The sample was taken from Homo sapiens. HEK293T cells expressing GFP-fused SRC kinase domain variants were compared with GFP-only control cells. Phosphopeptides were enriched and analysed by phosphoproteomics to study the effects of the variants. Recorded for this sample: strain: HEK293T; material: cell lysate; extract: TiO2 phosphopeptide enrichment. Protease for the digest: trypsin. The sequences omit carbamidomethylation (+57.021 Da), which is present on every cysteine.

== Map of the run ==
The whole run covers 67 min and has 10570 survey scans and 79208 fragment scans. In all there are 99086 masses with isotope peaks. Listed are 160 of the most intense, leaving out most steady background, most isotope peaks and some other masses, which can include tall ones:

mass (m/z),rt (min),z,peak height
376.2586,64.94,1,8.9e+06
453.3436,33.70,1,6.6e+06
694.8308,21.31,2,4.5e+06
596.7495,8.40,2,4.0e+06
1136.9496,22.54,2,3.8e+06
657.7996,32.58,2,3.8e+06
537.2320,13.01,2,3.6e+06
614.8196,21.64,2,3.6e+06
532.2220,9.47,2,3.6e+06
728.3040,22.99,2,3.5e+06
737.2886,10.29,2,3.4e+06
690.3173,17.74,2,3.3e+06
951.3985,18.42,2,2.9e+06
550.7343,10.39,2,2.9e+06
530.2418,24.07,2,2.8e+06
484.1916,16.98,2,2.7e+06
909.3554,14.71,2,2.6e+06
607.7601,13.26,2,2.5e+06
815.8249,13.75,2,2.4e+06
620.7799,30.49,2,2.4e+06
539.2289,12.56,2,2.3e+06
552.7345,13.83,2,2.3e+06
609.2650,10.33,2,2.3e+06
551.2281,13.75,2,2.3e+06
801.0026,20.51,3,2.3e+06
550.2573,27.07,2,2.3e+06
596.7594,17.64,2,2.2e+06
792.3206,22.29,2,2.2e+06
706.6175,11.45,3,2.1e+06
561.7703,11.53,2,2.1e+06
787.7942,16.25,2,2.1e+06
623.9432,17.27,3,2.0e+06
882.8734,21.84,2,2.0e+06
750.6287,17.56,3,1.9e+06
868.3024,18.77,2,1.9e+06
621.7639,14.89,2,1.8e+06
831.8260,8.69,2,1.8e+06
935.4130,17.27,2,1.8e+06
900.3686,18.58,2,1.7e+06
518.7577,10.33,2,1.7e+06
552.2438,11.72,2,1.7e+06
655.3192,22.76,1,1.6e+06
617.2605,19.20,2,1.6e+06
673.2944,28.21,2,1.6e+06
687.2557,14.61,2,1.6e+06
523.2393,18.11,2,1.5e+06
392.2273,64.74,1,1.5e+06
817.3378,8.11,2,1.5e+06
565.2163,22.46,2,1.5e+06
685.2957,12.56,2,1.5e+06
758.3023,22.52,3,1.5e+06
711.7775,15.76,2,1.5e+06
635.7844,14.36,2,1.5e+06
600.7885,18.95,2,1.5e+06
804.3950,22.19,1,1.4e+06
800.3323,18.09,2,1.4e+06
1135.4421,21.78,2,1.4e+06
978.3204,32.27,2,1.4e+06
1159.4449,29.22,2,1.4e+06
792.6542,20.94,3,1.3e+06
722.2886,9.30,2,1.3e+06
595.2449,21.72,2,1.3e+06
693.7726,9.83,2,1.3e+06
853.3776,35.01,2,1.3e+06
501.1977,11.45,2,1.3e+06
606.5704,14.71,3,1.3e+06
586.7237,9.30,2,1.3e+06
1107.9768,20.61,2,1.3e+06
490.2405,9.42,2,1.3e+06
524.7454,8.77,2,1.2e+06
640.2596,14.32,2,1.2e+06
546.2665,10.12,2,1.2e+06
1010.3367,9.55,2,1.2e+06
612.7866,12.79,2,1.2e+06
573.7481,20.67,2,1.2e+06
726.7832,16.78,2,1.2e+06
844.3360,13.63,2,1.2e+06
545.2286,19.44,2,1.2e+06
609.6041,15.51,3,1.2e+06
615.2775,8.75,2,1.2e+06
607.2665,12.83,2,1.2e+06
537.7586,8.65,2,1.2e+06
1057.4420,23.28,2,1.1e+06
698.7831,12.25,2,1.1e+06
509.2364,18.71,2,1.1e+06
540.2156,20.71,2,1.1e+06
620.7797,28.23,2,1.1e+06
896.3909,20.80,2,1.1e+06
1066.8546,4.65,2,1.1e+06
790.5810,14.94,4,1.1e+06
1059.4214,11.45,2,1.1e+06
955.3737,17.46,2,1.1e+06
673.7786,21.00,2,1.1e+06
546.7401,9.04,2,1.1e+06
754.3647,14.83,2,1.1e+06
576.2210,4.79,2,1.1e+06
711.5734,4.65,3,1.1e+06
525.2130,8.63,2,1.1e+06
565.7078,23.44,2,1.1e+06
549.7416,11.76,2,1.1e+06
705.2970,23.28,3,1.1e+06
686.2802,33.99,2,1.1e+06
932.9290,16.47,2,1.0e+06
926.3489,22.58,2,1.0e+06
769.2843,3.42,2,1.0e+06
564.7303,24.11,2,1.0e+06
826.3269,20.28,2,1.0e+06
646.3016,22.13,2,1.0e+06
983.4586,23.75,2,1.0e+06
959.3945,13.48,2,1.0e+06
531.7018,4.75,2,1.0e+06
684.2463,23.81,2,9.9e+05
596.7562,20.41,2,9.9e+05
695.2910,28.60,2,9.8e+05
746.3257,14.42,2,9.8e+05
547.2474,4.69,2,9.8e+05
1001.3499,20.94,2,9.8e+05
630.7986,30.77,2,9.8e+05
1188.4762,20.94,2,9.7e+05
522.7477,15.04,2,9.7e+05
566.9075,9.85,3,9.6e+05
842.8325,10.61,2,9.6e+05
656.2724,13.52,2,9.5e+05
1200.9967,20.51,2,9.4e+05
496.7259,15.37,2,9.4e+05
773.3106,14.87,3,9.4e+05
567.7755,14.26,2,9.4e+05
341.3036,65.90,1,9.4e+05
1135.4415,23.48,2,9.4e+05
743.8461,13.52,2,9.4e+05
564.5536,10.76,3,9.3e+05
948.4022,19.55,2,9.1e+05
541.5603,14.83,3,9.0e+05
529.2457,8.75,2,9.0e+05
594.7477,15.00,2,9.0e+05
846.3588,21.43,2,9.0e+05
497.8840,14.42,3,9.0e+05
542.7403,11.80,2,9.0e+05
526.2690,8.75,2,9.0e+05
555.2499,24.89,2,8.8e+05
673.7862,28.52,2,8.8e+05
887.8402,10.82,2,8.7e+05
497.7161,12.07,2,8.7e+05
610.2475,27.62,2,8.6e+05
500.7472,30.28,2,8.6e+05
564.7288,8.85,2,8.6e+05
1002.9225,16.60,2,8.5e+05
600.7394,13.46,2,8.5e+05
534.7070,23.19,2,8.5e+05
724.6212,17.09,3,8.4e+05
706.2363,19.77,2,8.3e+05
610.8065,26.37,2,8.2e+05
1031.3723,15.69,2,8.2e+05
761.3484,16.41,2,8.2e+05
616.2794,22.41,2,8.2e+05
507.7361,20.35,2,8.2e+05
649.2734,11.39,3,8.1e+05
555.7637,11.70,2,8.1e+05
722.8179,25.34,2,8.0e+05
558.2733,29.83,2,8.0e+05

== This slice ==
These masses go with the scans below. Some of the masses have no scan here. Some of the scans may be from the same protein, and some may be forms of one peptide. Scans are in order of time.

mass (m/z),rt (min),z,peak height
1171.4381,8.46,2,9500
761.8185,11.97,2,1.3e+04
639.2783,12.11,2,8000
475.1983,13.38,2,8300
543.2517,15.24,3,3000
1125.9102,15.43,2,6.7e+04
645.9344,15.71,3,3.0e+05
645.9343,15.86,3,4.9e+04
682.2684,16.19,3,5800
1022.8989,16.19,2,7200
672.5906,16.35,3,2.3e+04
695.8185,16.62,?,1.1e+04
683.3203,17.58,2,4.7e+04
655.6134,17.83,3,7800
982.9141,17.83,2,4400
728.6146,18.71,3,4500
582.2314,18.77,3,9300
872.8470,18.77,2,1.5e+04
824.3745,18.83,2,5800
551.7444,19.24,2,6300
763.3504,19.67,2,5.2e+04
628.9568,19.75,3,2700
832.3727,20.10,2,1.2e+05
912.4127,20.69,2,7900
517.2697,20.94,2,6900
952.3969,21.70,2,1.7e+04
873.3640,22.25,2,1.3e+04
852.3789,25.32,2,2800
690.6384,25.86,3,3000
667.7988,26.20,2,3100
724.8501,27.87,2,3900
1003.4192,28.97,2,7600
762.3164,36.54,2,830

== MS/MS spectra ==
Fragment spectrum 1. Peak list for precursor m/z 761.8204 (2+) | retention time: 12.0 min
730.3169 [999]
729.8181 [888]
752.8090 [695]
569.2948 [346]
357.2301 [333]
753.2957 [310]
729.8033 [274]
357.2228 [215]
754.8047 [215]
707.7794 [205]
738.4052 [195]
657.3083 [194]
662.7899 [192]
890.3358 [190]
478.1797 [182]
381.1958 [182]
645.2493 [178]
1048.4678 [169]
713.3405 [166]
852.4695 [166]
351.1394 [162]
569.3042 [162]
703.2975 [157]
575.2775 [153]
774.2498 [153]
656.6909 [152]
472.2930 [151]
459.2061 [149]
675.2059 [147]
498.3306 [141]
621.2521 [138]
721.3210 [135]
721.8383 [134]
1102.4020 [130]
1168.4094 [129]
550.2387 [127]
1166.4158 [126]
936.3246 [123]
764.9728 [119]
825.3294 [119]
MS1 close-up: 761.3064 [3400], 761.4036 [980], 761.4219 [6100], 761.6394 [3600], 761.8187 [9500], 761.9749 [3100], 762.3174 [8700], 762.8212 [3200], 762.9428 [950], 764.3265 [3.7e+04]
Best hit: SIRPDNM(ox)SEY(ph)SK
How sure: 0.70
Alternatives: SIRPDNM(ox)S(ph)EYSK - 0.15; SIRPDNM(ox)SEYS(ph)K - 0.05
Identified fragments (first sequence): b3 (357.2228) | b8^2 (459.2061) | b5 (569.3042) | b10^2 (645.2493) | precursor-64^2 (729.8181) | precursor-64^2 isotope (730.3169) | precursor-18^2 (752.8090) | precursor-17^2 (753.2957) | y7-18 (936.3246) | y9-64 (1102.4020) | y9 (1166.4158)

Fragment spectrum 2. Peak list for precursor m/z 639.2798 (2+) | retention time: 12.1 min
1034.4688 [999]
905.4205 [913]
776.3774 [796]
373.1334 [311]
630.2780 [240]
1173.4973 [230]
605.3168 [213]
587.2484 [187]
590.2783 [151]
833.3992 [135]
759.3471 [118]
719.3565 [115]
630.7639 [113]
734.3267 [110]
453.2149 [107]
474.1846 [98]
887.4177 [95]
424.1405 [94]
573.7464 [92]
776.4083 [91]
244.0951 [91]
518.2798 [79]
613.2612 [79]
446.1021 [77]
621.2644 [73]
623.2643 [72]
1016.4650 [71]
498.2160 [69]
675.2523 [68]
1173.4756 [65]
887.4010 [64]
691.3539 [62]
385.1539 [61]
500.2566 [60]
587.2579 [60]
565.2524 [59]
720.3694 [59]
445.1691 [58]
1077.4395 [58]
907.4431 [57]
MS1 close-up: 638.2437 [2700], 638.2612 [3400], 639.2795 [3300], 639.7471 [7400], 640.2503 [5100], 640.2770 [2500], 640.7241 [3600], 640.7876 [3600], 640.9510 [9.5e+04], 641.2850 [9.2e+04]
Best hit: NEEEGNSEEIK
How sure: 0.99
Identified fragments: b2 (244.0951) | b3 (373.1334) | y8^2 (453.2149) | y4 (518.2798) | y10-17^2 (573.7464) | y5 (605.3168) | precursor-18^2 (630.2780) | precursor-17^2 (630.7639) | y6 (719.3565) | y7-17 (759.3471) | y7 (776.3774) | y8-18 (887.4177) | y8 (905.4205) | y9-18 (1016.4650) | y9 (1034.4688)

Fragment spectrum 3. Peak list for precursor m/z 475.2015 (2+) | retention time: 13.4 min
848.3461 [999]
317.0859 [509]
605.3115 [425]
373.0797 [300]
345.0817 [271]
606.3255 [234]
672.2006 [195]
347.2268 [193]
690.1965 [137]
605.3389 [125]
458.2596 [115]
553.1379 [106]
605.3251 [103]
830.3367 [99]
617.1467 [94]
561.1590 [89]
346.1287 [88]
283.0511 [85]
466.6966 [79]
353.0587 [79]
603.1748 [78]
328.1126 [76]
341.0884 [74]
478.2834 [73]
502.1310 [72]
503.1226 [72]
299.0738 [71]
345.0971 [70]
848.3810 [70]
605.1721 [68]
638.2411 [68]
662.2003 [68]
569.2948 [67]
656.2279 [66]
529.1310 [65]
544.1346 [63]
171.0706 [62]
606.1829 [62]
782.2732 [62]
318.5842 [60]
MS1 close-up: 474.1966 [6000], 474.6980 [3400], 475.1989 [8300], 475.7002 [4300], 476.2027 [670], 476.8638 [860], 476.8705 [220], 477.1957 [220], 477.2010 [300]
Best hit: TY(ph)EESIK
How sure: 0.95
Identified fragments: a2 (317.0859) | b2 (345.0817) | y3 (347.2268) | int Y(ph)E (373.0797) | y4-18 (458.2596) | b4 (603.1748) | y5 (605.3115) | a5 (662.2003) | b5-18 (672.2006) | b5 (690.1965) | y6-18 (830.3367) | y6 (848.3461)

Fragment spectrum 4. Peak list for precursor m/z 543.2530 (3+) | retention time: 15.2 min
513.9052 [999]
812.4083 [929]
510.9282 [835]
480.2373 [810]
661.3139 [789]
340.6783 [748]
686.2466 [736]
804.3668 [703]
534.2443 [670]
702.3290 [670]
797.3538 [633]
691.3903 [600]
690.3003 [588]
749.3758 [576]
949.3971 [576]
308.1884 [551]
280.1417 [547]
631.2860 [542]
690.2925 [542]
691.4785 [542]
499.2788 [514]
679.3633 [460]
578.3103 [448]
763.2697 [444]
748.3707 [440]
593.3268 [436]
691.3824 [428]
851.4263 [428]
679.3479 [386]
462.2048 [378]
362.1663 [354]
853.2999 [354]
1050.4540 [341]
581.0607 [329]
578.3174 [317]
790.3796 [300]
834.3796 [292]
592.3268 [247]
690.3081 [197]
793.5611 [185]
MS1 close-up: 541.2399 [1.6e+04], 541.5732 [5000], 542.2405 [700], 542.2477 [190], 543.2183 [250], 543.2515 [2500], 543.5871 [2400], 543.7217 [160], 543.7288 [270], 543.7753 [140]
Best hit: AHAAQVTCVAAS(ph)PHK
How sure: 0.90
Identified fragments: b3 (280.1417) | b5-17 (462.2048) | b6 (578.3103) | y6-98 (592.3268) | b7 (679.3479) | y6 (690.3003) | y7-98 (691.3903) | y8-98 (851.4263) | y8 (949.3971) | y9 (1050.4540)

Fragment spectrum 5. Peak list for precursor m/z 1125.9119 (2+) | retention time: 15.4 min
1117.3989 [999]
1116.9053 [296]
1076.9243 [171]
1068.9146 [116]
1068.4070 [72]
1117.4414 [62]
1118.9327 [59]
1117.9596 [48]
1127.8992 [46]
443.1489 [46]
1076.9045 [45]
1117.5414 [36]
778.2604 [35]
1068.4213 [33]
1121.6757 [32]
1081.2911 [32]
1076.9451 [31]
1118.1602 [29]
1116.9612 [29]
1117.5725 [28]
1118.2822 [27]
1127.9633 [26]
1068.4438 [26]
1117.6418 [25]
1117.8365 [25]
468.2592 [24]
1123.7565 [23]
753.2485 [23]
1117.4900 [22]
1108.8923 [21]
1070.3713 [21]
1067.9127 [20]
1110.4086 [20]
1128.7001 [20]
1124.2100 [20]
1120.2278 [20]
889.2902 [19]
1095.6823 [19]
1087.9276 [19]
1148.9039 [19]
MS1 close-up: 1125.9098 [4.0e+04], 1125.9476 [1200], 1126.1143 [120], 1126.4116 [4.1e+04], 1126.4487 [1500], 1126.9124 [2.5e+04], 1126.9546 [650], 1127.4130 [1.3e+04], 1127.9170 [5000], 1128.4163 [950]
Best hit: QVTRDY(ph)DEEEQGY(ph)DSEK
How sure: 0.30
Alternatives: QVTRDY(ph)DEEEQGYDS(ph)EK - 0.20
Identified fragments (first sequence): b4-17 (468.2592) | y6 (778.2604) | y7-17 (889.2902) | b8-17 (1070.3713) | precursor-98^2 (1076.9243) | precursor-18^2 (1116.9053) | precursor-17^2 (1117.3989)

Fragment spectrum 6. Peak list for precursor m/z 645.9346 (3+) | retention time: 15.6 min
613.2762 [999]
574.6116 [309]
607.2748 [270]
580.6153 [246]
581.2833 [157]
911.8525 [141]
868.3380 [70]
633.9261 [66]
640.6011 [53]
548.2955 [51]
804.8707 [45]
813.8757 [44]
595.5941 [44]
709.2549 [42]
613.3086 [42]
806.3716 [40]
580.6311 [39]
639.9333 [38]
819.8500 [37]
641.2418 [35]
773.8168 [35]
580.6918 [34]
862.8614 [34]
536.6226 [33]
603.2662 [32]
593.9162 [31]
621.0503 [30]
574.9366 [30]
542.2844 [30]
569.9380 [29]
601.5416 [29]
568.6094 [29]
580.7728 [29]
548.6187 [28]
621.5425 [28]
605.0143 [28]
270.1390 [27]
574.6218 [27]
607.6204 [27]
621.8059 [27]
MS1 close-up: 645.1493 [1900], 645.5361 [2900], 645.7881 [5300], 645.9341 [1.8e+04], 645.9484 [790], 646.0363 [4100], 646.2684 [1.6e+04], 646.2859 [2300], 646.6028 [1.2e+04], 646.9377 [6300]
Best hit: no confident match

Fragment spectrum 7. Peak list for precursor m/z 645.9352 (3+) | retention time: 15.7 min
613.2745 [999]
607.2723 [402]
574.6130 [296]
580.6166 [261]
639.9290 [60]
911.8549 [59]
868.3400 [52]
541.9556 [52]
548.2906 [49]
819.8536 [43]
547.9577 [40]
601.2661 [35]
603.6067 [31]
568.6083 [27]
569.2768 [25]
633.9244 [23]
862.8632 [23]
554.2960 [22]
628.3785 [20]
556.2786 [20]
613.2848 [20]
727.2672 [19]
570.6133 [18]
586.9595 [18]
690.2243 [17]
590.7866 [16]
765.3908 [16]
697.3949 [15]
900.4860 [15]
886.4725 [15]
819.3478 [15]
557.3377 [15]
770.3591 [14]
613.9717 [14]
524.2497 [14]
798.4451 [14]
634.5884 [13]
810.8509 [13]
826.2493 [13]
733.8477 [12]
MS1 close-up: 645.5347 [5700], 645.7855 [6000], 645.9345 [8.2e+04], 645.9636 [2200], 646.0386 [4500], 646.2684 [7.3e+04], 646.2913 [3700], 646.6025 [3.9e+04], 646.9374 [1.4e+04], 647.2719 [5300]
Best hit: LSSLRAS(ph)TSKS(ph)ESS(ph)QK
How sure: 0.20
Alternatives: LSSLRAS(ph)TSKS(ph)ES(ph)SQK - 0.20; LSSLRASTS(ph)KS(ph)ESS(ph)QK - 0.10; LSSLRAS(ph)TSKSES(ph)S(ph)QK - 0.10
Identified fragments (first sequence): b10^2 (556.2786) | b5 (557.3377) | b11-98^2 (590.7866) | precursor-98^3 (613.2745) | b6 (628.3785) | precursor-18^3 (639.9290) | y11^2 (690.2243) | b7-98 (697.3949) | y6-98 (727.2672) | b8-98 (798.4451) | y14-98^2 (819.3478) | y15-98^2 (862.8632) | y14^2 (868.3400) | y15^2 (911.8549)

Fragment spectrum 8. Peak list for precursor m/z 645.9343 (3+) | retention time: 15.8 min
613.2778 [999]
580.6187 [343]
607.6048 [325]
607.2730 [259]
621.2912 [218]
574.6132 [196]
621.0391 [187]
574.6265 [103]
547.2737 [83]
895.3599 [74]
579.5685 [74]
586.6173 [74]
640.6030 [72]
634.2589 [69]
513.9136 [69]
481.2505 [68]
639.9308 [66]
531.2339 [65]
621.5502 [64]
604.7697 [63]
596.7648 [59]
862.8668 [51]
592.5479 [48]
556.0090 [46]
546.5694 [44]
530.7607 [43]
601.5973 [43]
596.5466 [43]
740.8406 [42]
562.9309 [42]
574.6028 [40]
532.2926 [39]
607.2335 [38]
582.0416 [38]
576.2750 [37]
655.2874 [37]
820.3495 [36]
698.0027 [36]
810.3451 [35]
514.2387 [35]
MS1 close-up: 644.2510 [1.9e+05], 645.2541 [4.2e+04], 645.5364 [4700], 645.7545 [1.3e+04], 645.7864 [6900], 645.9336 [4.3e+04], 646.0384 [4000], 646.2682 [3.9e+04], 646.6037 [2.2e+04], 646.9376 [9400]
Best hit: unassigned

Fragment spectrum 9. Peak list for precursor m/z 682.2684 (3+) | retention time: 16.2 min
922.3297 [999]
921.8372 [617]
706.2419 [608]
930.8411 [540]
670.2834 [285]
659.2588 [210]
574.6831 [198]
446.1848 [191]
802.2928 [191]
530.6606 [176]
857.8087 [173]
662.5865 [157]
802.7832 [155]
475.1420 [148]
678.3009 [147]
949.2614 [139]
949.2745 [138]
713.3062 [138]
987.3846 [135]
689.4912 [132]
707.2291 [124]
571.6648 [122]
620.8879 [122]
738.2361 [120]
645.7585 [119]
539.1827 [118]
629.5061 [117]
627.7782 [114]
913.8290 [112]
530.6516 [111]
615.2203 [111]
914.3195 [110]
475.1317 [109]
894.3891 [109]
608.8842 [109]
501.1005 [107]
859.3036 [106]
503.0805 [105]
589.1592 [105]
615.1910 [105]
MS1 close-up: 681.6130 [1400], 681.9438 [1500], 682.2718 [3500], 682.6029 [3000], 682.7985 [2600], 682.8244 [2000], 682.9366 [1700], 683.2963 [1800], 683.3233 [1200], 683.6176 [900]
Best hit: ALEQKPDDAQY(ph)Y(ph)CQR
How sure: 0.99
Identified fragments: y3-17 (446.1848) | y5^2 (475.1420) | y6-17^2 (530.6516) | y7^2 (574.6831) | b11^2 (670.2834) | y4 (706.2419) | y10^2 (738.2361) | y11^2 (802.2928) | y12-17^2 (857.8087) | y13-18^2 (921.8372) | y13-17^2 (922.3297) | y13^2 (930.8411) | y5 (949.2614) | y14^2 (987.3846)

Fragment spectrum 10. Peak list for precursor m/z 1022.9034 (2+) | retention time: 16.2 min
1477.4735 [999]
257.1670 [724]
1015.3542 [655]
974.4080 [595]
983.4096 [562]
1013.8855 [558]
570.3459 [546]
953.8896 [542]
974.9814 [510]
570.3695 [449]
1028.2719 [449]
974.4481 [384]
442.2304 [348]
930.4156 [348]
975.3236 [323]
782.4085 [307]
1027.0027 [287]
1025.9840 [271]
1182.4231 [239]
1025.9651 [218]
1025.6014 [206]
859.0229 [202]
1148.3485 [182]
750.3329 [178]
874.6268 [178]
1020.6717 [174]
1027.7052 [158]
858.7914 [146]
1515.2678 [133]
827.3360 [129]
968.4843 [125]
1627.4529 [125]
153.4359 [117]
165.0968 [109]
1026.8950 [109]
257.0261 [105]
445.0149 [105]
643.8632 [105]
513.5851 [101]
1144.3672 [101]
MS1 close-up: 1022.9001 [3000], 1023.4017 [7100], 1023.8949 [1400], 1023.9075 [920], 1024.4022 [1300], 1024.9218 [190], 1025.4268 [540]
Best hit: ALEQKPDDAQY(ph)Y(ph)CQR
How sure: 0.90
Identified fragments: b4 (442.2304) | b7 (782.4085) | b9 (968.4843) | precursor-18^2 (1013.8855) | y7 (1148.3485)

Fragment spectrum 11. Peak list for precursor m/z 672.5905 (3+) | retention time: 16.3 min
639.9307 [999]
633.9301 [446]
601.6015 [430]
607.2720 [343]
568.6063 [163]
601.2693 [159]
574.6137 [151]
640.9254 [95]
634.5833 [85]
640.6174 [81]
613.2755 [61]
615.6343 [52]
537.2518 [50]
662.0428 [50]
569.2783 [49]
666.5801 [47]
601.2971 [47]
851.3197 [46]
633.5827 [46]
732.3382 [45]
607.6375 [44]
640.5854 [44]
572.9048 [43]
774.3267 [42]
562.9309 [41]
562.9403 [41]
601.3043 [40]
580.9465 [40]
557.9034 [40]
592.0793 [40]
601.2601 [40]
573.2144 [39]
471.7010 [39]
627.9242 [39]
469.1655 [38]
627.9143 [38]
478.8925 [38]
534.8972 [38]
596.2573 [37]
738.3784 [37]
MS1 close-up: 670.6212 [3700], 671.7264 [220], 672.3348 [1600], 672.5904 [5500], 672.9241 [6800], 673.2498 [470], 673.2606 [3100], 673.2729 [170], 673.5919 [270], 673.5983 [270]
Best hit: unidentified

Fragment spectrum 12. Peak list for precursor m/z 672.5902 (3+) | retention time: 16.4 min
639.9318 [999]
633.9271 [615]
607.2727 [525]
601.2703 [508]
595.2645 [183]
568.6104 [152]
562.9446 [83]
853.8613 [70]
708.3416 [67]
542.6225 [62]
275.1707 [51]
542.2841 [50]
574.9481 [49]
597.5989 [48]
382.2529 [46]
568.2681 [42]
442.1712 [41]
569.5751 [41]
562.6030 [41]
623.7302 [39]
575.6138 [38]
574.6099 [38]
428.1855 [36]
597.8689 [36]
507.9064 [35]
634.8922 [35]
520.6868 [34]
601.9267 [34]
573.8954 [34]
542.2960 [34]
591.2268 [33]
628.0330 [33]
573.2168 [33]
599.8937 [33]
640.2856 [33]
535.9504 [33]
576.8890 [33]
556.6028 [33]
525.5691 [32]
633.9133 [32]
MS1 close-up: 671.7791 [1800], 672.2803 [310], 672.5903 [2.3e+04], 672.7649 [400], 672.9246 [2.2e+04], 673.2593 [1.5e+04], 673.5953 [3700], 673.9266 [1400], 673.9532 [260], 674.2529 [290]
Best hit: no peptide assigned

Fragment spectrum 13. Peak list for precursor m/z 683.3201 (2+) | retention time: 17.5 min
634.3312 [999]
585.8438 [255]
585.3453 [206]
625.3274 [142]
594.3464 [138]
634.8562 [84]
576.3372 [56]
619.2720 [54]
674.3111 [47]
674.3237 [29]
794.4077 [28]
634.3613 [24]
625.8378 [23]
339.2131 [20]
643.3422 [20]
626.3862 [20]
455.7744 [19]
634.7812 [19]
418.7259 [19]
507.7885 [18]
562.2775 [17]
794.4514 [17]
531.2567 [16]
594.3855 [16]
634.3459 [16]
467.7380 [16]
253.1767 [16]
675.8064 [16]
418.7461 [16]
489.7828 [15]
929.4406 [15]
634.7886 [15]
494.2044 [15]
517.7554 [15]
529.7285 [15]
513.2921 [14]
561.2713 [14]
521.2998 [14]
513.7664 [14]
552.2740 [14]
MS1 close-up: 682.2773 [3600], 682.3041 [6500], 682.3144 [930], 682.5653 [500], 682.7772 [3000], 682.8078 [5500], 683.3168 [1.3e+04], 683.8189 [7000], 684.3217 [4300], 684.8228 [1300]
Best hit: RLS(ph)SLRAS(ph)TSK
How sure: 0.25
Alternatives: RLS(ph)SLRASTS(ph)K - 0.25; RLS(ph)SLRAST(ph)SK - 0.15; RLS(ph)S(ph)LRASTSK - 0.15
Identified fragments (first sequence): b3-98 (339.2131) | b9-98^2 (517.7554) | b10-98^2 (561.2713) | precursor-98^2 (634.3312) | precursor-18^2 (674.3111) | y8 (929.4406)

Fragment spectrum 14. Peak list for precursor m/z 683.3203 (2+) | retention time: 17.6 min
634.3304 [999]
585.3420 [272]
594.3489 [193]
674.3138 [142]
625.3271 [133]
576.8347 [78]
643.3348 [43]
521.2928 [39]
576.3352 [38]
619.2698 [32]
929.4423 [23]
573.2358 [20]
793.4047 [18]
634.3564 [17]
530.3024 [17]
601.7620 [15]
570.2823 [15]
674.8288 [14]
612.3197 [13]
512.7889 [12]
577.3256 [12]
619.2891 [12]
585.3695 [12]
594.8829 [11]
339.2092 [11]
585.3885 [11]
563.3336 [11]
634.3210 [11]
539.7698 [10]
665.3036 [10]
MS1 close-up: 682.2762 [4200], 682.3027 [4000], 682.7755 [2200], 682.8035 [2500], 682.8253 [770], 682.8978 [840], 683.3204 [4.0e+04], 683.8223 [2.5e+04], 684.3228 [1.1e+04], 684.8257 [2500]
Best hit: RLS(ph)SLRASTS(ph)K
How sure: 0.30
Alternatives: RLS(ph)SLRAS(ph)TSK - 0.15; RLS(ph)SLRAST(ph)SK - 0.05
Identified fragments (first sequence): b3-98 (339.2092) | y5 (573.2358) | b10-17^2 (601.7620) | b5-18 (619.2891) | precursor-98^2 (634.3304) | precursor-18^2 (674.3138) | b6 (793.4047) | y8 (929.4423)

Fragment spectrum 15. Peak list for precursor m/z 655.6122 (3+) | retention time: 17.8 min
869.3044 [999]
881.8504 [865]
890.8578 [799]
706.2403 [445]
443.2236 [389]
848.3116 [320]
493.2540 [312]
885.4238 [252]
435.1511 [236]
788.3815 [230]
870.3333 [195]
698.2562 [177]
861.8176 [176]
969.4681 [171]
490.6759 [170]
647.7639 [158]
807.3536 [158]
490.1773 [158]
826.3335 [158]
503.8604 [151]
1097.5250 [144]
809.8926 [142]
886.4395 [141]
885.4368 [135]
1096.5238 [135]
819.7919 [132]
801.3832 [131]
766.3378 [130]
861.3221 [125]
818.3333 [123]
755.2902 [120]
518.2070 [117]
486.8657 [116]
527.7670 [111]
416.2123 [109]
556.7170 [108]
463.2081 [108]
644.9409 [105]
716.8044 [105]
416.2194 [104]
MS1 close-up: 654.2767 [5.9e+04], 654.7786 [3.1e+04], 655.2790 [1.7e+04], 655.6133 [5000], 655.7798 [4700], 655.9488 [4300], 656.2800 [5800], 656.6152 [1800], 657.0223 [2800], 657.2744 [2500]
Against scan 9, this peptide measures about 79.97 Da lighter. Recurring here: scan 9's y4. Shifted by that mass, divided by the ion's charge: scan 9's y5 to 869.3044, y5^2 to 435.1511, y10^2 to 698.2562, y13^2 to 890.8578.
Best hit: ALEQKPDDAQYY(ph)CQR
How sure: 0.90
Identified fragments: y5^2 (435.1511) | y3 (463.2081) | y6-17^2 (490.6759) | y10^2 (698.2562) | y4 (706.2403) | y12^2 (826.3335) | y5 (869.3044) | y13-18^2 (881.8504) | y13^2 (890.8578) | b10 (1096.5238) | b10 isotope (1097.5250)

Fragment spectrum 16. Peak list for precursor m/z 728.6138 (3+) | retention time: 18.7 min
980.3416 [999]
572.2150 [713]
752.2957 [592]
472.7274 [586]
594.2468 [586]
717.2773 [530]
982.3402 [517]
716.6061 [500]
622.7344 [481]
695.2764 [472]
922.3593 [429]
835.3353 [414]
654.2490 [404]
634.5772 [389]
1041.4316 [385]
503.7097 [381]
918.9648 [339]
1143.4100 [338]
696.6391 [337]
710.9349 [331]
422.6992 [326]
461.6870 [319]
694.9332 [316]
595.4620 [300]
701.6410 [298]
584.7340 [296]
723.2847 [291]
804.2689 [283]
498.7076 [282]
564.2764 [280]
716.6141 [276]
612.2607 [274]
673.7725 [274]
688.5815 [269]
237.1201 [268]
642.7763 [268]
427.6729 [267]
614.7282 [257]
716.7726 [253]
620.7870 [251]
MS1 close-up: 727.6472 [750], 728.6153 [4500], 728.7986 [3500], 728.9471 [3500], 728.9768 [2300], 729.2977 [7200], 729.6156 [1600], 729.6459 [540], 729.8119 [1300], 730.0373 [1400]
Best hit: TTRT(ph)PDTSTYCY(ph)ETAEK
How sure: 0.70
Alternatives: TT(ph)RTPDTSTYCY(ph)ETAEK - 0.10; T(ph)TRTPDTSTYCY(ph)ETAEK - 0.05
Identified fragments (first sequence): b8-18^2 (461.6870) | y8^2 (572.2150) | y9^2 (622.7344) | y16^3 (694.9332) | y11^2 (716.7726) | b6 (752.2957) | b12^2 (804.2689) | b7-18 (835.3353) | b8-18 (922.3593) | y7 (980.3416) | b9 (1041.4316) | y8 (1143.4100)

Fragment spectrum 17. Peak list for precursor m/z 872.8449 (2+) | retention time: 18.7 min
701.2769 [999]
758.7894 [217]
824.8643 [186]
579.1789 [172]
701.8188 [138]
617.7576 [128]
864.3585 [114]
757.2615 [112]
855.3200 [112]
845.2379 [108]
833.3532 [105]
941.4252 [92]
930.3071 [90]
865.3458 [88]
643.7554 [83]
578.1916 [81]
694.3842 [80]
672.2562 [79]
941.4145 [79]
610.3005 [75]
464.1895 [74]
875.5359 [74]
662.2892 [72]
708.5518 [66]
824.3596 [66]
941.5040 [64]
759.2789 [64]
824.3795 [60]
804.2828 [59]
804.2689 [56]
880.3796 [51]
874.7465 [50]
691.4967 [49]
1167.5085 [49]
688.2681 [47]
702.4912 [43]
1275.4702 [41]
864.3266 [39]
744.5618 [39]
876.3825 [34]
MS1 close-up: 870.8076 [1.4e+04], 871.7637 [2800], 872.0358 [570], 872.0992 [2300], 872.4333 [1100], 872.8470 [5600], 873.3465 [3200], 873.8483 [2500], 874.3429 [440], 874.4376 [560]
Best hit: LDDPSCPRPECY(ph)R
How sure: 0.90
Identified fragments: b6 (688.2681) | y10^2 (701.2769) | y11^2 (758.7894) | y5 (804.2689) | precursor-17^2 (864.3266) | b8 (941.4145) | b10 (1167.5085)

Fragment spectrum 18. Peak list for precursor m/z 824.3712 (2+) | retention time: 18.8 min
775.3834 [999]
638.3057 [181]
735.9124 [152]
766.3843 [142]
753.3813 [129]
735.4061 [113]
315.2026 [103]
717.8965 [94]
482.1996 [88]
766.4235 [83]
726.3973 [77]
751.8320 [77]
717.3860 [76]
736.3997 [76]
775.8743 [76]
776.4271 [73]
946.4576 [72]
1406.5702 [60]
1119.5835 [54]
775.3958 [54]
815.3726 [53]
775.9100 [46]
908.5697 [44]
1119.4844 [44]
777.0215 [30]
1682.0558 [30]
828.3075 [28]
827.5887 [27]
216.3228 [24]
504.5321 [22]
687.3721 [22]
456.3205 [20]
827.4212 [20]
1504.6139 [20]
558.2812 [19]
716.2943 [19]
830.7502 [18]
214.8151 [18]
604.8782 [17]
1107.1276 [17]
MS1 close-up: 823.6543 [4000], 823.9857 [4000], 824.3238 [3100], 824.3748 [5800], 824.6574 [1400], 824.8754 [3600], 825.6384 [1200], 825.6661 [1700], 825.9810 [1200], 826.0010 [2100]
Best hit: KLITS(ph)EEERS(ph)PAK
How sure: 0.85
Identified fragments: y3 (315.2026) | b4 (456.3205) | y4 (482.1996) | y5 (638.3057) | precursor-98^2 (775.3834) | precursor-18^2 (815.3726) | y11 (1406.5702)

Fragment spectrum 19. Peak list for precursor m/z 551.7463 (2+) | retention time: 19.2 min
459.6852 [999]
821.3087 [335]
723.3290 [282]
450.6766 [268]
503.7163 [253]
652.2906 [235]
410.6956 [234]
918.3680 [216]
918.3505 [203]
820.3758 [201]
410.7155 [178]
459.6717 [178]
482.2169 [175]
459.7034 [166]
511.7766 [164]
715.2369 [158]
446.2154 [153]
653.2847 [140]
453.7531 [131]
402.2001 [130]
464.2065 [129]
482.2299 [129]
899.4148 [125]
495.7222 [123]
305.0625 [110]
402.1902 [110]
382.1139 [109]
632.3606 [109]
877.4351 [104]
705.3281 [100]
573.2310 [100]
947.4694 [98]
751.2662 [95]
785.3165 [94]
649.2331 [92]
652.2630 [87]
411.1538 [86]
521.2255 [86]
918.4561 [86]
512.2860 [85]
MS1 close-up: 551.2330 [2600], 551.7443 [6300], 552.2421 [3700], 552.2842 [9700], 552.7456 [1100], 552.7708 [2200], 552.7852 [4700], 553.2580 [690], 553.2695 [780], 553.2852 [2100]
Best hit: LAPATS(ph)YDGK
How sure: 0.90
Alternatives: LAPAT(ph)SYDGK - 0.10
Identified fragments (first sequence): y8-98^2 (410.6956) | y7^2 (411.1538) | y9-98^2 (446.2154) | y8-18^2 (450.6766) | y8^2 (459.6852) | y4-18 (464.2065) | y4 (482.2299) | y5 (649.2331) | y6-98 (652.2906) | int PATS(ph)YD (715.2369) | y7-98 (723.3290) | y8-98 (820.3758) | y7 (821.3087) | y8 (918.3680)

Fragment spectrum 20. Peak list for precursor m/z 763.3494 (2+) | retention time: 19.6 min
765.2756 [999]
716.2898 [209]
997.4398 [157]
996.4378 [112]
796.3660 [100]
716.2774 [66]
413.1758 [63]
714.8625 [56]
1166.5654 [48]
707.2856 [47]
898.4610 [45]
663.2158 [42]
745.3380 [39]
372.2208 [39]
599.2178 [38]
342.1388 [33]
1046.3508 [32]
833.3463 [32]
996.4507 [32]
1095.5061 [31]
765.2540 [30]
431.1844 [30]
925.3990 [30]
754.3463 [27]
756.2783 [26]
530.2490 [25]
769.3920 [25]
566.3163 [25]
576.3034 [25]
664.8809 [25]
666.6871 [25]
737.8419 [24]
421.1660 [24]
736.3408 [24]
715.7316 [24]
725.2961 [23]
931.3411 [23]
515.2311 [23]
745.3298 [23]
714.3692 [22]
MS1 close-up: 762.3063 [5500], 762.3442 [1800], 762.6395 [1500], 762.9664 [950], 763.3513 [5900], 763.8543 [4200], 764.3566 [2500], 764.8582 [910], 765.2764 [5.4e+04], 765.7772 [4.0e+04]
Best hit: NGSTAVAESVAS(ph)PQK
How sure: 0.80
Alternatives: NGSTAVAES(ph)VASPQK - 0.10
Identified fragments (first sequence): b4-18 (342.1388) | y3 (372.2208) | b5-18 (413.1758) | b5 (431.1844) | b6 (530.2490) | precursor-98^2 (714.3692) | precursor-18^2 (754.3463) | y7 (796.3660) | y9-98 (898.4610) | y8 (925.3990) | y9 (996.4378) | y10 (1095.5061) | y11 (1166.5654)

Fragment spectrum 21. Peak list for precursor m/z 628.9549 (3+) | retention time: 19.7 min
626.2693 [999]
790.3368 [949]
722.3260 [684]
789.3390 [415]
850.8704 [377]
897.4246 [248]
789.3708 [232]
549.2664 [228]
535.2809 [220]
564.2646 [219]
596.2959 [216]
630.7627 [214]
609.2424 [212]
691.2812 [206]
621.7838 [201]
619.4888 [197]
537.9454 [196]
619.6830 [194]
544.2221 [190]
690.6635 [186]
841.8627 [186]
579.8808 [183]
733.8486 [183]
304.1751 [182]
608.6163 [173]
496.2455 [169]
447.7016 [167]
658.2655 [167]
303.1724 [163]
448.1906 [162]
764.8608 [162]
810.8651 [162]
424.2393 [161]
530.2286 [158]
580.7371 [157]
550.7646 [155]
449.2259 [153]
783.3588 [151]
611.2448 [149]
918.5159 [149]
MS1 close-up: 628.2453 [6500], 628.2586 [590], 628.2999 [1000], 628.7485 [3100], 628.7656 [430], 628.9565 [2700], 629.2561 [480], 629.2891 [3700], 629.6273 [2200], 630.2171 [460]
Relative to scan 15, this peptide measures about 79.97 Da lighter. Moved by the same mass, divided by the ion's charge: scan 15's y4 to 626.2693, y5 to 789.3390, y10^2 to 658.2655, y13^2 to 850.8704.
Best hit: ALEQKPDDAQYYCQR
How sure: 0.99
Identified fragments: y2 (303.1724) | b8^2 (449.2259) | y4-17 (609.2424) | b11-17^2 (621.7838) | y4 (626.2693) | y10^2 (658.2655) | y11^2 (722.3260) | y5 (789.3390) | y13-18^2 (841.8627) | y13^2 (850.8704) | b8 (897.4246)

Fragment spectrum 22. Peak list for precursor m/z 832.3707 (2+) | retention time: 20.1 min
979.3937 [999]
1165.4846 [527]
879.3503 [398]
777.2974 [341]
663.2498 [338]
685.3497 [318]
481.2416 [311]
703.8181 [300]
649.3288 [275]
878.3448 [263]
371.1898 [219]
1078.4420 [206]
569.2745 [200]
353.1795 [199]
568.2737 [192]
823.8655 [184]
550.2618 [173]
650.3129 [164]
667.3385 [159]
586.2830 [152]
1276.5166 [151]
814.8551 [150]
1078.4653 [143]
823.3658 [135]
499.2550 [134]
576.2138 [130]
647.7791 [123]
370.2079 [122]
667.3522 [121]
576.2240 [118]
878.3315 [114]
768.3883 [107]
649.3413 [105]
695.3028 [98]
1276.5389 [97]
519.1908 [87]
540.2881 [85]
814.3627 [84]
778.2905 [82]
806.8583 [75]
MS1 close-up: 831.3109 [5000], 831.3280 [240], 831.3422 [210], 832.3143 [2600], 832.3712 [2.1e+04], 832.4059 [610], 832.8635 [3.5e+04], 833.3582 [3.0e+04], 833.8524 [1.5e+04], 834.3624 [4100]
Best hit: EQLQSVTTNSGY(ph)TR
How sure: 0.99
Identified fragments: b3-18 (353.1795) | int QLQ (370.2079) | b3 (371.1898) | b4-18 (481.2416) | b4 (499.2550) | y3 (519.1908) | b5-18 (568.2737) | y4 (576.2138) | b5 (586.2830) | y5 (663.2498) | b6-18 (667.3385) | b6 (685.3497) | y12-17^2 (695.3028) | y12^2 (703.8181) | b7-18 (768.3883) | y6 (777.2974) | precursor-18^2 (823.3658) | precursor-17^2 (823.8655) | y7 (878.3448) | y8 (979.3937) | y9 (1078.4653) | y10 (1165.4846) | y11-17 (1276.5166)

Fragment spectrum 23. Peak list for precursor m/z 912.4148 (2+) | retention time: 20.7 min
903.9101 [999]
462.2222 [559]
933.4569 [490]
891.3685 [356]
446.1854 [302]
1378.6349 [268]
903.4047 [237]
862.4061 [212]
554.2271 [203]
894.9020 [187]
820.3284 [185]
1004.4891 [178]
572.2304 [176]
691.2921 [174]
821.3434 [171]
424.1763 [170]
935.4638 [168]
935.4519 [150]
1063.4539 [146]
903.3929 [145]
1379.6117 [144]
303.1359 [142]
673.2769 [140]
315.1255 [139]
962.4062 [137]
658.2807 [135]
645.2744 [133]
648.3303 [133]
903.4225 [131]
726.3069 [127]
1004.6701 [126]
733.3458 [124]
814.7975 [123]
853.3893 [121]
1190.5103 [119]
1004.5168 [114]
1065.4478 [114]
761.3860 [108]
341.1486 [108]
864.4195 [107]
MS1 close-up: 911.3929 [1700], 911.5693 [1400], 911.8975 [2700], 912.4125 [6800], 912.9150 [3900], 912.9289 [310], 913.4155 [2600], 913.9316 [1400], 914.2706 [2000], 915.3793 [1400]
Best hit: GTEASSGTEAATGLEGEEK
How sure: 0.90
Identified fragments: b4-18 (341.1486) | b5 (446.1854) | y4 (462.2222) | b7-18 (572.2304) | b8-18 (673.2769) | b8 (691.2921) | y15^2 (733.3458) | b9 (820.3284) | y8 (862.4061) | b10 (891.3685) | precursor-18^2 (903.4047) | precursor-17^2 (903.9101) | y9 (933.4569) | b11 (962.4062) | y10 (1004.4891) | b12 (1063.4539) | y14 (1378.6349)

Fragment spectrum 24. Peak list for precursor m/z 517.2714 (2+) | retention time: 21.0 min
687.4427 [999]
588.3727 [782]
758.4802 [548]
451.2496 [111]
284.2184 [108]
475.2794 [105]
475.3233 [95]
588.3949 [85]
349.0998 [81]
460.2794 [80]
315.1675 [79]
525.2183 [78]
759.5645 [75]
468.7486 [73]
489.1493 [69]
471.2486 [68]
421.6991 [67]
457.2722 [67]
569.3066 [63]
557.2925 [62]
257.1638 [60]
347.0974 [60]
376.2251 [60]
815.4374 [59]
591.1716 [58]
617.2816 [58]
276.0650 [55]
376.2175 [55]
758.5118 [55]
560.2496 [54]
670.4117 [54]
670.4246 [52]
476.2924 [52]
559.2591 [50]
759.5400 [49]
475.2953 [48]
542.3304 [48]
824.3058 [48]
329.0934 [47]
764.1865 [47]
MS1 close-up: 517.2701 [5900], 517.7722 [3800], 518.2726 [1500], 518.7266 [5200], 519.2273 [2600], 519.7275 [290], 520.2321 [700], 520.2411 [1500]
Best hit: DCAVIVTQK
How sure: 0.99
Identified fragments: y2-18 (257.1638) | b2 (276.0650) | b3-18 (329.0934) | b3 (347.0974) | y3 (376.2175) | y8-17^2 (451.2496) | y4-18 (457.2722) | y4 (475.2953) | b5 (559.2591) | y5 (588.3727) | y6-17 (670.4117) | y6 (687.4427) | y7 (758.4802)

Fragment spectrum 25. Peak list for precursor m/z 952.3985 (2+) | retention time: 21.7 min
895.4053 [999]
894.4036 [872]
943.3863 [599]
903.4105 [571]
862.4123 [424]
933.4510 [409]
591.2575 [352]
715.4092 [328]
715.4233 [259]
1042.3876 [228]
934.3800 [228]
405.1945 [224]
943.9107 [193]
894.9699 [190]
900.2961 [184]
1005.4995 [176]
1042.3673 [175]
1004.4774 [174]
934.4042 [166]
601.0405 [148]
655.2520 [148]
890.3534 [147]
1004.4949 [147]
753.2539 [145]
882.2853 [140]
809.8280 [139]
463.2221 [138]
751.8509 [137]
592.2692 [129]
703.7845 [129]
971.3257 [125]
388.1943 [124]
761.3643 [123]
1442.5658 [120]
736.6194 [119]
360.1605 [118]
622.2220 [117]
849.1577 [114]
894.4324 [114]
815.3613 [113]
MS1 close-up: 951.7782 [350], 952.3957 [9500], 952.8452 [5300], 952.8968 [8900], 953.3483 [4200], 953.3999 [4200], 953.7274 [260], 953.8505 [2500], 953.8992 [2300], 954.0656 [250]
Best hit: GTEAS(ph)SGTEAATGLEGEEK
How sure: 0.50
Alternatives: GTEASS(ph)GTEAATGLEGEEK - 0.25; GTEASSGT(ph)EAATGLEGEEK - 0.10
Identified fragments (first sequence): y3 (405.1945) | y5 (591.2575) | b8-18 (753.2539) | y7 (761.3643) | y8 (862.4123) | b9-18 (882.2853) | b9 (900.2961) | precursor-98^2 (903.4105) | y9 (933.4510) | precursor-18^2 (943.3863) | b10 (971.3257) | y10 (1004.4949) | y10 isotope (1005.4995) | b11 (1042.3673) | b15 (1442.5658)

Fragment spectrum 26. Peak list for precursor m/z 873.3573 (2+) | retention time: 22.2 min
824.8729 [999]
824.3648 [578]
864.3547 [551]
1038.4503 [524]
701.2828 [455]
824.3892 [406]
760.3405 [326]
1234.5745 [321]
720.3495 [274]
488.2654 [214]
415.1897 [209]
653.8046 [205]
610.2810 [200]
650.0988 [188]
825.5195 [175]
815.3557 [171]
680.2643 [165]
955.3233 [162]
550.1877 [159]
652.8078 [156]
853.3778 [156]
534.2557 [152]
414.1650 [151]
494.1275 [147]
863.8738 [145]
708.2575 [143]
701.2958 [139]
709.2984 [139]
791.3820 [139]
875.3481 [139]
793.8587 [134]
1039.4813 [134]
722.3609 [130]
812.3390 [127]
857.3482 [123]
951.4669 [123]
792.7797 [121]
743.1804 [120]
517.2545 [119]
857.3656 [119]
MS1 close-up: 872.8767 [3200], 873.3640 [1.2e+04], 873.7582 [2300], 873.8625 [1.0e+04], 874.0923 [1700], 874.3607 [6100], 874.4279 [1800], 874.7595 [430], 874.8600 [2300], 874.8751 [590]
Best hit: AGTDS(ph)PVSCASVTEER
How sure: 0.85
Alternatives: AGT(ph)DSPVSCASVTEER - 0.05
Identified fragments (first sequence): b5-98 (414.1650) | y3-18 (415.1897) | b5-18 (494.1275) | y4 (534.2557) | b7-98 (610.2810) | a7 (680.2643) | y12^2 (701.2958) | b7 (708.2575) | y6 (720.3495) | y14-98^2 (760.3405) | y7 (791.3820) | precursor-98^2 (824.3648) | precursor-98^2 isotope (824.8729) | b9-98 (857.3482) | precursor-18^2 (864.3547) | b9 (955.3233) | y9 (1038.4503) | y11 (1234.5745)

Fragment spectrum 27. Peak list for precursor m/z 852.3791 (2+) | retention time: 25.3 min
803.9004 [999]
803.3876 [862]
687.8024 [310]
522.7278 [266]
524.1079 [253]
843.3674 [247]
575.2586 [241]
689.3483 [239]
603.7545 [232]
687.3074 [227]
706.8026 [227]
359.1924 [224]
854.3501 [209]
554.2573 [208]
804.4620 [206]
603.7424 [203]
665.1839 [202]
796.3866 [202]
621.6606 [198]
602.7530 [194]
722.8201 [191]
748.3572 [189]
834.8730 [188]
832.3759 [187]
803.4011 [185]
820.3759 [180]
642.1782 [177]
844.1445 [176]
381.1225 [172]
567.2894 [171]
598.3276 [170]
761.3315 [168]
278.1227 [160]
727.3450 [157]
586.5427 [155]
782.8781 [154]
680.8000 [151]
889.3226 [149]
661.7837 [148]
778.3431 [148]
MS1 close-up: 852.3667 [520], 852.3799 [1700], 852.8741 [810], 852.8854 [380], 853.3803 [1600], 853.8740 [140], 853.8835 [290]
Best hit: ISEGLPT(ph)PTKM(ox)T(ph)PR
How sure: 0.35
Alternatives: ISEGLPT(ph)PT(ph)KM(ox)TPR - 0.10; ISEGLPTPT(ph)KM(ox)T(ph)PR - 0.10
Identified fragments (first sequence): y9^2 (602.7530) | y11^2 (687.8024) | b7 (778.3431) | precursor-98^2 (803.3876) | precursor-64^2 (820.3759) | precursor-18^2 (843.3674)

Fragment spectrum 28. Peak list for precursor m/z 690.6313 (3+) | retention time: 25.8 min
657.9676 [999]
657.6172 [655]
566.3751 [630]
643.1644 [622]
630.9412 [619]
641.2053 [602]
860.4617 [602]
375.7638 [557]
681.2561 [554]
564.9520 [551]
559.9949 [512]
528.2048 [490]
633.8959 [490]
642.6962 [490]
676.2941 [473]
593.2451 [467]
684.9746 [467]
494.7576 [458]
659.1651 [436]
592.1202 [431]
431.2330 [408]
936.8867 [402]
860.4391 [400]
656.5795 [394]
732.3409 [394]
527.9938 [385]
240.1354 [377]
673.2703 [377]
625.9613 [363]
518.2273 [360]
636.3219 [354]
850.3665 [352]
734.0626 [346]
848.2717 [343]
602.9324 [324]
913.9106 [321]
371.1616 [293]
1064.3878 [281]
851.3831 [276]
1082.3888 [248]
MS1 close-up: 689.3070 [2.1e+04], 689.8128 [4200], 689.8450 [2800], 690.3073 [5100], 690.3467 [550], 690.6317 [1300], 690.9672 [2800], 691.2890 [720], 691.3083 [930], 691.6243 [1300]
Best hit: TPGDFSY(ph)AYQKPEETTR
How sure: 0.80
Alternatives: TPGDFSYAY(ph)QKPEETTR - 0.10
Identified fragments (first sequence): b4 (371.1616) | y8^2 (494.7576) | b5 (518.2273) | precursor-98^3 (657.9676) | y6 (732.3409) | b7 (848.2717) | y13^2 (850.3665) | y7 (860.4391) | b9-18 (1064.3878) | b9 (1082.3888)

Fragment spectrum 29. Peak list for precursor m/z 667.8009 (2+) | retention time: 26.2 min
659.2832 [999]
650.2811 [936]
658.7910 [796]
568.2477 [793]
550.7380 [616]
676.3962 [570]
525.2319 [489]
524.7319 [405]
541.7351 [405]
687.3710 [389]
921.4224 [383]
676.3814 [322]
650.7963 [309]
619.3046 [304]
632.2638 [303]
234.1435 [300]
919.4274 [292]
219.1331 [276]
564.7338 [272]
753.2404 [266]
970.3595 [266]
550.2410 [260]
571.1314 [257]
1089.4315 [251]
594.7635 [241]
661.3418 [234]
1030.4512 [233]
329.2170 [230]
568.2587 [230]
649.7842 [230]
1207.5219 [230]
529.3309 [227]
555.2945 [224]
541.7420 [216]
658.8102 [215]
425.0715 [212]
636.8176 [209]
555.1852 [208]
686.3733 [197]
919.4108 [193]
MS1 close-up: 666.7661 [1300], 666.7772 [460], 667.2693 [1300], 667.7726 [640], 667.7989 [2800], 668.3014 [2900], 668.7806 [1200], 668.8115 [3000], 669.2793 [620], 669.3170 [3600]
Best hit: QASEY(ph)ESLISK
How sure: 0.95
Identified fragments: y2 (234.1435) | y3-18 (329.2170) | y8^2 (524.7319) | y8^2 isotope (525.2319) | y5-18 (529.3309) | y9^2 (568.2477) | y10-18^2 (594.7635) | precursor-18^2 (658.7910) | precursor-17^2 (659.2832) | y6 (676.3814) | y7 (919.4108) | b8-18 (970.3595) | y8-18 (1030.4512)

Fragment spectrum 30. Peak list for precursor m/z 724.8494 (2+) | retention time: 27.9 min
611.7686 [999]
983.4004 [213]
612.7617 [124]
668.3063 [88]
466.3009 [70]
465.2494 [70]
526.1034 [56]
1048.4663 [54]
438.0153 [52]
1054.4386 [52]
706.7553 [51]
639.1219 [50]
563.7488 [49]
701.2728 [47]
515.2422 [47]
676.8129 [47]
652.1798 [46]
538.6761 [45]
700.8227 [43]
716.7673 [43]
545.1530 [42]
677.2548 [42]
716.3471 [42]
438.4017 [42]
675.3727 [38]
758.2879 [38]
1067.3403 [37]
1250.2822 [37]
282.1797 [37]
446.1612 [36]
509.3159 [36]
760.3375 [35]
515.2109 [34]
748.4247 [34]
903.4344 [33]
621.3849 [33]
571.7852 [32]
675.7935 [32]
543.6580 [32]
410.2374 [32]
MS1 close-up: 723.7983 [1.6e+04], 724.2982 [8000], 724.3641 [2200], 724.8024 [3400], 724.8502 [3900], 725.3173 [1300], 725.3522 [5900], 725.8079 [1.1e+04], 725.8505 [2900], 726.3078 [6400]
Best hit: LLPAAGPAGGEPY(ph)R
How sure: 0.99
Identified fragments: int LPA (282.1797) | int PAAGPA (465.2494) | b5 (466.3009) | y3 (515.2109) | y12^2 (611.7686) | y13^2 (668.3063) | y5 (701.2728) | precursor-17^2 (716.3471) | b9 (748.4247) | y6 (758.2879) | y9 (983.4004) | y10 (1054.4386)

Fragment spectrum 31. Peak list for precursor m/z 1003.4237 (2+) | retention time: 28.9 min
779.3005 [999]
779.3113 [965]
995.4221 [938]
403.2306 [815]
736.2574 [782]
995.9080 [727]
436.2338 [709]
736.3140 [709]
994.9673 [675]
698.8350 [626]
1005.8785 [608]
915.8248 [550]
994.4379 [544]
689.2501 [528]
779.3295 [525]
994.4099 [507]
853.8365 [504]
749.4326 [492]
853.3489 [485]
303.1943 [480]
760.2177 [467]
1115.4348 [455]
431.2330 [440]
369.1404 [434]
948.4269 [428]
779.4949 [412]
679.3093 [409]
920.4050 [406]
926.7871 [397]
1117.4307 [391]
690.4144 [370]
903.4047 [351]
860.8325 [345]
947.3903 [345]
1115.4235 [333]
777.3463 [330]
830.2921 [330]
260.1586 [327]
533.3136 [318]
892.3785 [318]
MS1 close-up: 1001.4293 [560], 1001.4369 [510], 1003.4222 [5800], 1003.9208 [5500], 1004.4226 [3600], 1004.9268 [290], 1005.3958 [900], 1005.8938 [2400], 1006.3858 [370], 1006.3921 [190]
Best hit: ITSFPESEGY(ph)SYETSTK
How sure: 0.60
Alternatives: ITSFPESEGYSY(ph)ETSTK - 0.25
Identified fragments (first sequence): b4-18 (431.2330) | y4 (436.2338) | y13^2 (779.3005) | b9 (948.4269) | precursor-18^2 (994.4099) | y9 (1115.4348)

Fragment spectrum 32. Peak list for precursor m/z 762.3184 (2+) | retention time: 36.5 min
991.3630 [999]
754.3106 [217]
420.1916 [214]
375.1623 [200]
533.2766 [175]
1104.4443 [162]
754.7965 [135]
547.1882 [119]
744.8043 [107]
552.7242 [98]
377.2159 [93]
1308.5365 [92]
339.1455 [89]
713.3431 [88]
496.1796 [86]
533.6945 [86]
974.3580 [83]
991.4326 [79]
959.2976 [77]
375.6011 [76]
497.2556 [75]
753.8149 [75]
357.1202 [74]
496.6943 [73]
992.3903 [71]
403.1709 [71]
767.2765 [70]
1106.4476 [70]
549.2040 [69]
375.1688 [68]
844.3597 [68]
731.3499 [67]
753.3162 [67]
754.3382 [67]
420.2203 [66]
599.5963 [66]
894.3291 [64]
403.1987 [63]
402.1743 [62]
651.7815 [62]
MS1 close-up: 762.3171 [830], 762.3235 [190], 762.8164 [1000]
Best hit: QSGFLPESMY(ph)ER
How sure: 0.90
Identified fragments: b4-18 (402.1743) | b4 (420.1916) | y7^2 (496.1796) | b5 (533.2766) | y3 (547.1882) | y8^2 (552.7242) | precursor-18^2 (753.3162) | precursor-17^2 (753.8149) | y7 (991.3630) | y8 (1104.4443) | y10 (1308.5365)

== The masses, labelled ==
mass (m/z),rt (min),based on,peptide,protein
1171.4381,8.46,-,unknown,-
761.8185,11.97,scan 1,SIRPDNM(ox)SEY(ph)SK (site uncertain),HDAC2 (or a close relative)
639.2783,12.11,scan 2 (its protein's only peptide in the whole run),NEEEGNSEEIK,ZMPSTE24 (rests on one peptide)
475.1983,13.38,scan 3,TY(ph)EESIK,SENP6
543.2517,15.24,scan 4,AHAAQVTCVAAS(ph)PHK,WDR77
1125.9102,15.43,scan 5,QVTRDY(ph)DEEEQGY(ph)DSEK (only a guess),"SRSF11, if the peptide is right"
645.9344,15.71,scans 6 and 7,LSSLRAS(ph)TSKS(ph)ESS(ph)QK (only a guess),"RPS6, if the peptide is right"
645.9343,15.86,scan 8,unknown,-
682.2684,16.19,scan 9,ALEQKPDDAQY(ph)Y(ph)CQR,SUGT1
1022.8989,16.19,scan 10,ALEQKPDDAQY(ph)Y(ph)CQR,SUGT1
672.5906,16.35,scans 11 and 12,unknown,-
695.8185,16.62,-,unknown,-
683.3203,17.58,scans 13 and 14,RLS(ph)SLRASTS(ph)K (only a guess),"RPS6, if the peptide is right"
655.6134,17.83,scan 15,ALEQKPDDAQYY(ph)CQR,SUGT1
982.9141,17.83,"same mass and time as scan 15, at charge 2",ALEQKPDDAQYY(ph)CQR,SUGT1
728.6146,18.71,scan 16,TTRT(ph)PDTSTYCY(ph)ETAEK (site uncertain),MAP1B
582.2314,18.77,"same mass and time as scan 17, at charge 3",LDDPSCPRPECY(ph)R,EIF2S3B (or a close relative)
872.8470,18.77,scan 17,LDDPSCPRPECY(ph)R,EIF2S3B (or a close relative)
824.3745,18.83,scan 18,KLITS(ph)EEERS(ph)PAK,TP53BP1
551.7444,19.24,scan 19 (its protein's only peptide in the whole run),LAPATS(ph)YDGK (site uncertain),FHIP2B (rests on one peptide)
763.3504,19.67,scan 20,NGSTAVAESVAS(ph)PQK (site uncertain),TP53BP1
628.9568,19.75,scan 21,ALEQKPDDAQYYCQR,SUGT1
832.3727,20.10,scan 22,EQLQSVTTNSGY(ph)TR,TP53BP1
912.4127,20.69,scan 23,GTEASSGTEAATGLEGEEK,FTSJ3
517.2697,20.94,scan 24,DCAVIVTQK,PSMA6
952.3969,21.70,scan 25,GTEAS(ph)SGTEAATGLEGEEK (site uncertain),FTSJ3
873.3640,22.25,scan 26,AGTDS(ph)PVSCASVTEER (site uncertain),CDCA2
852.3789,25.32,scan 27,ISEGLPT(ph)PTKM(ox)T(ph)PR (only a guess),"RB1, if the peptide is right"
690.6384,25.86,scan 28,TPGDFSY(ph)AYQKPEETTR (site uncertain),MAP1B
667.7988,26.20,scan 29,QASEY(ph)ESLISK,CCDC88A
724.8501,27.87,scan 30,LLPAAGPAGGEPY(ph)R,NBN
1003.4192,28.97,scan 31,ITSFPESEGY(ph)SYETSTK (site uncertain),MAP1B
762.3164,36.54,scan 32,QSGFLPESMY(ph)ER,CHD9

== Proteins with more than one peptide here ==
- Scans 16, 28 and 31: 3 peptides of Microtubule-associated protein 1B (MAP1B, P46821). These scans cover residues 1864-1880 and 2014-2047 of its 2468 residues.
- Scans 18, 20 and 22: 3 peptides of TP53-binding protein 1 (TP53BP1, Q12888). These scans cover residues 193-206, 1017-1031 and 1669-1681 of its 1972 residues.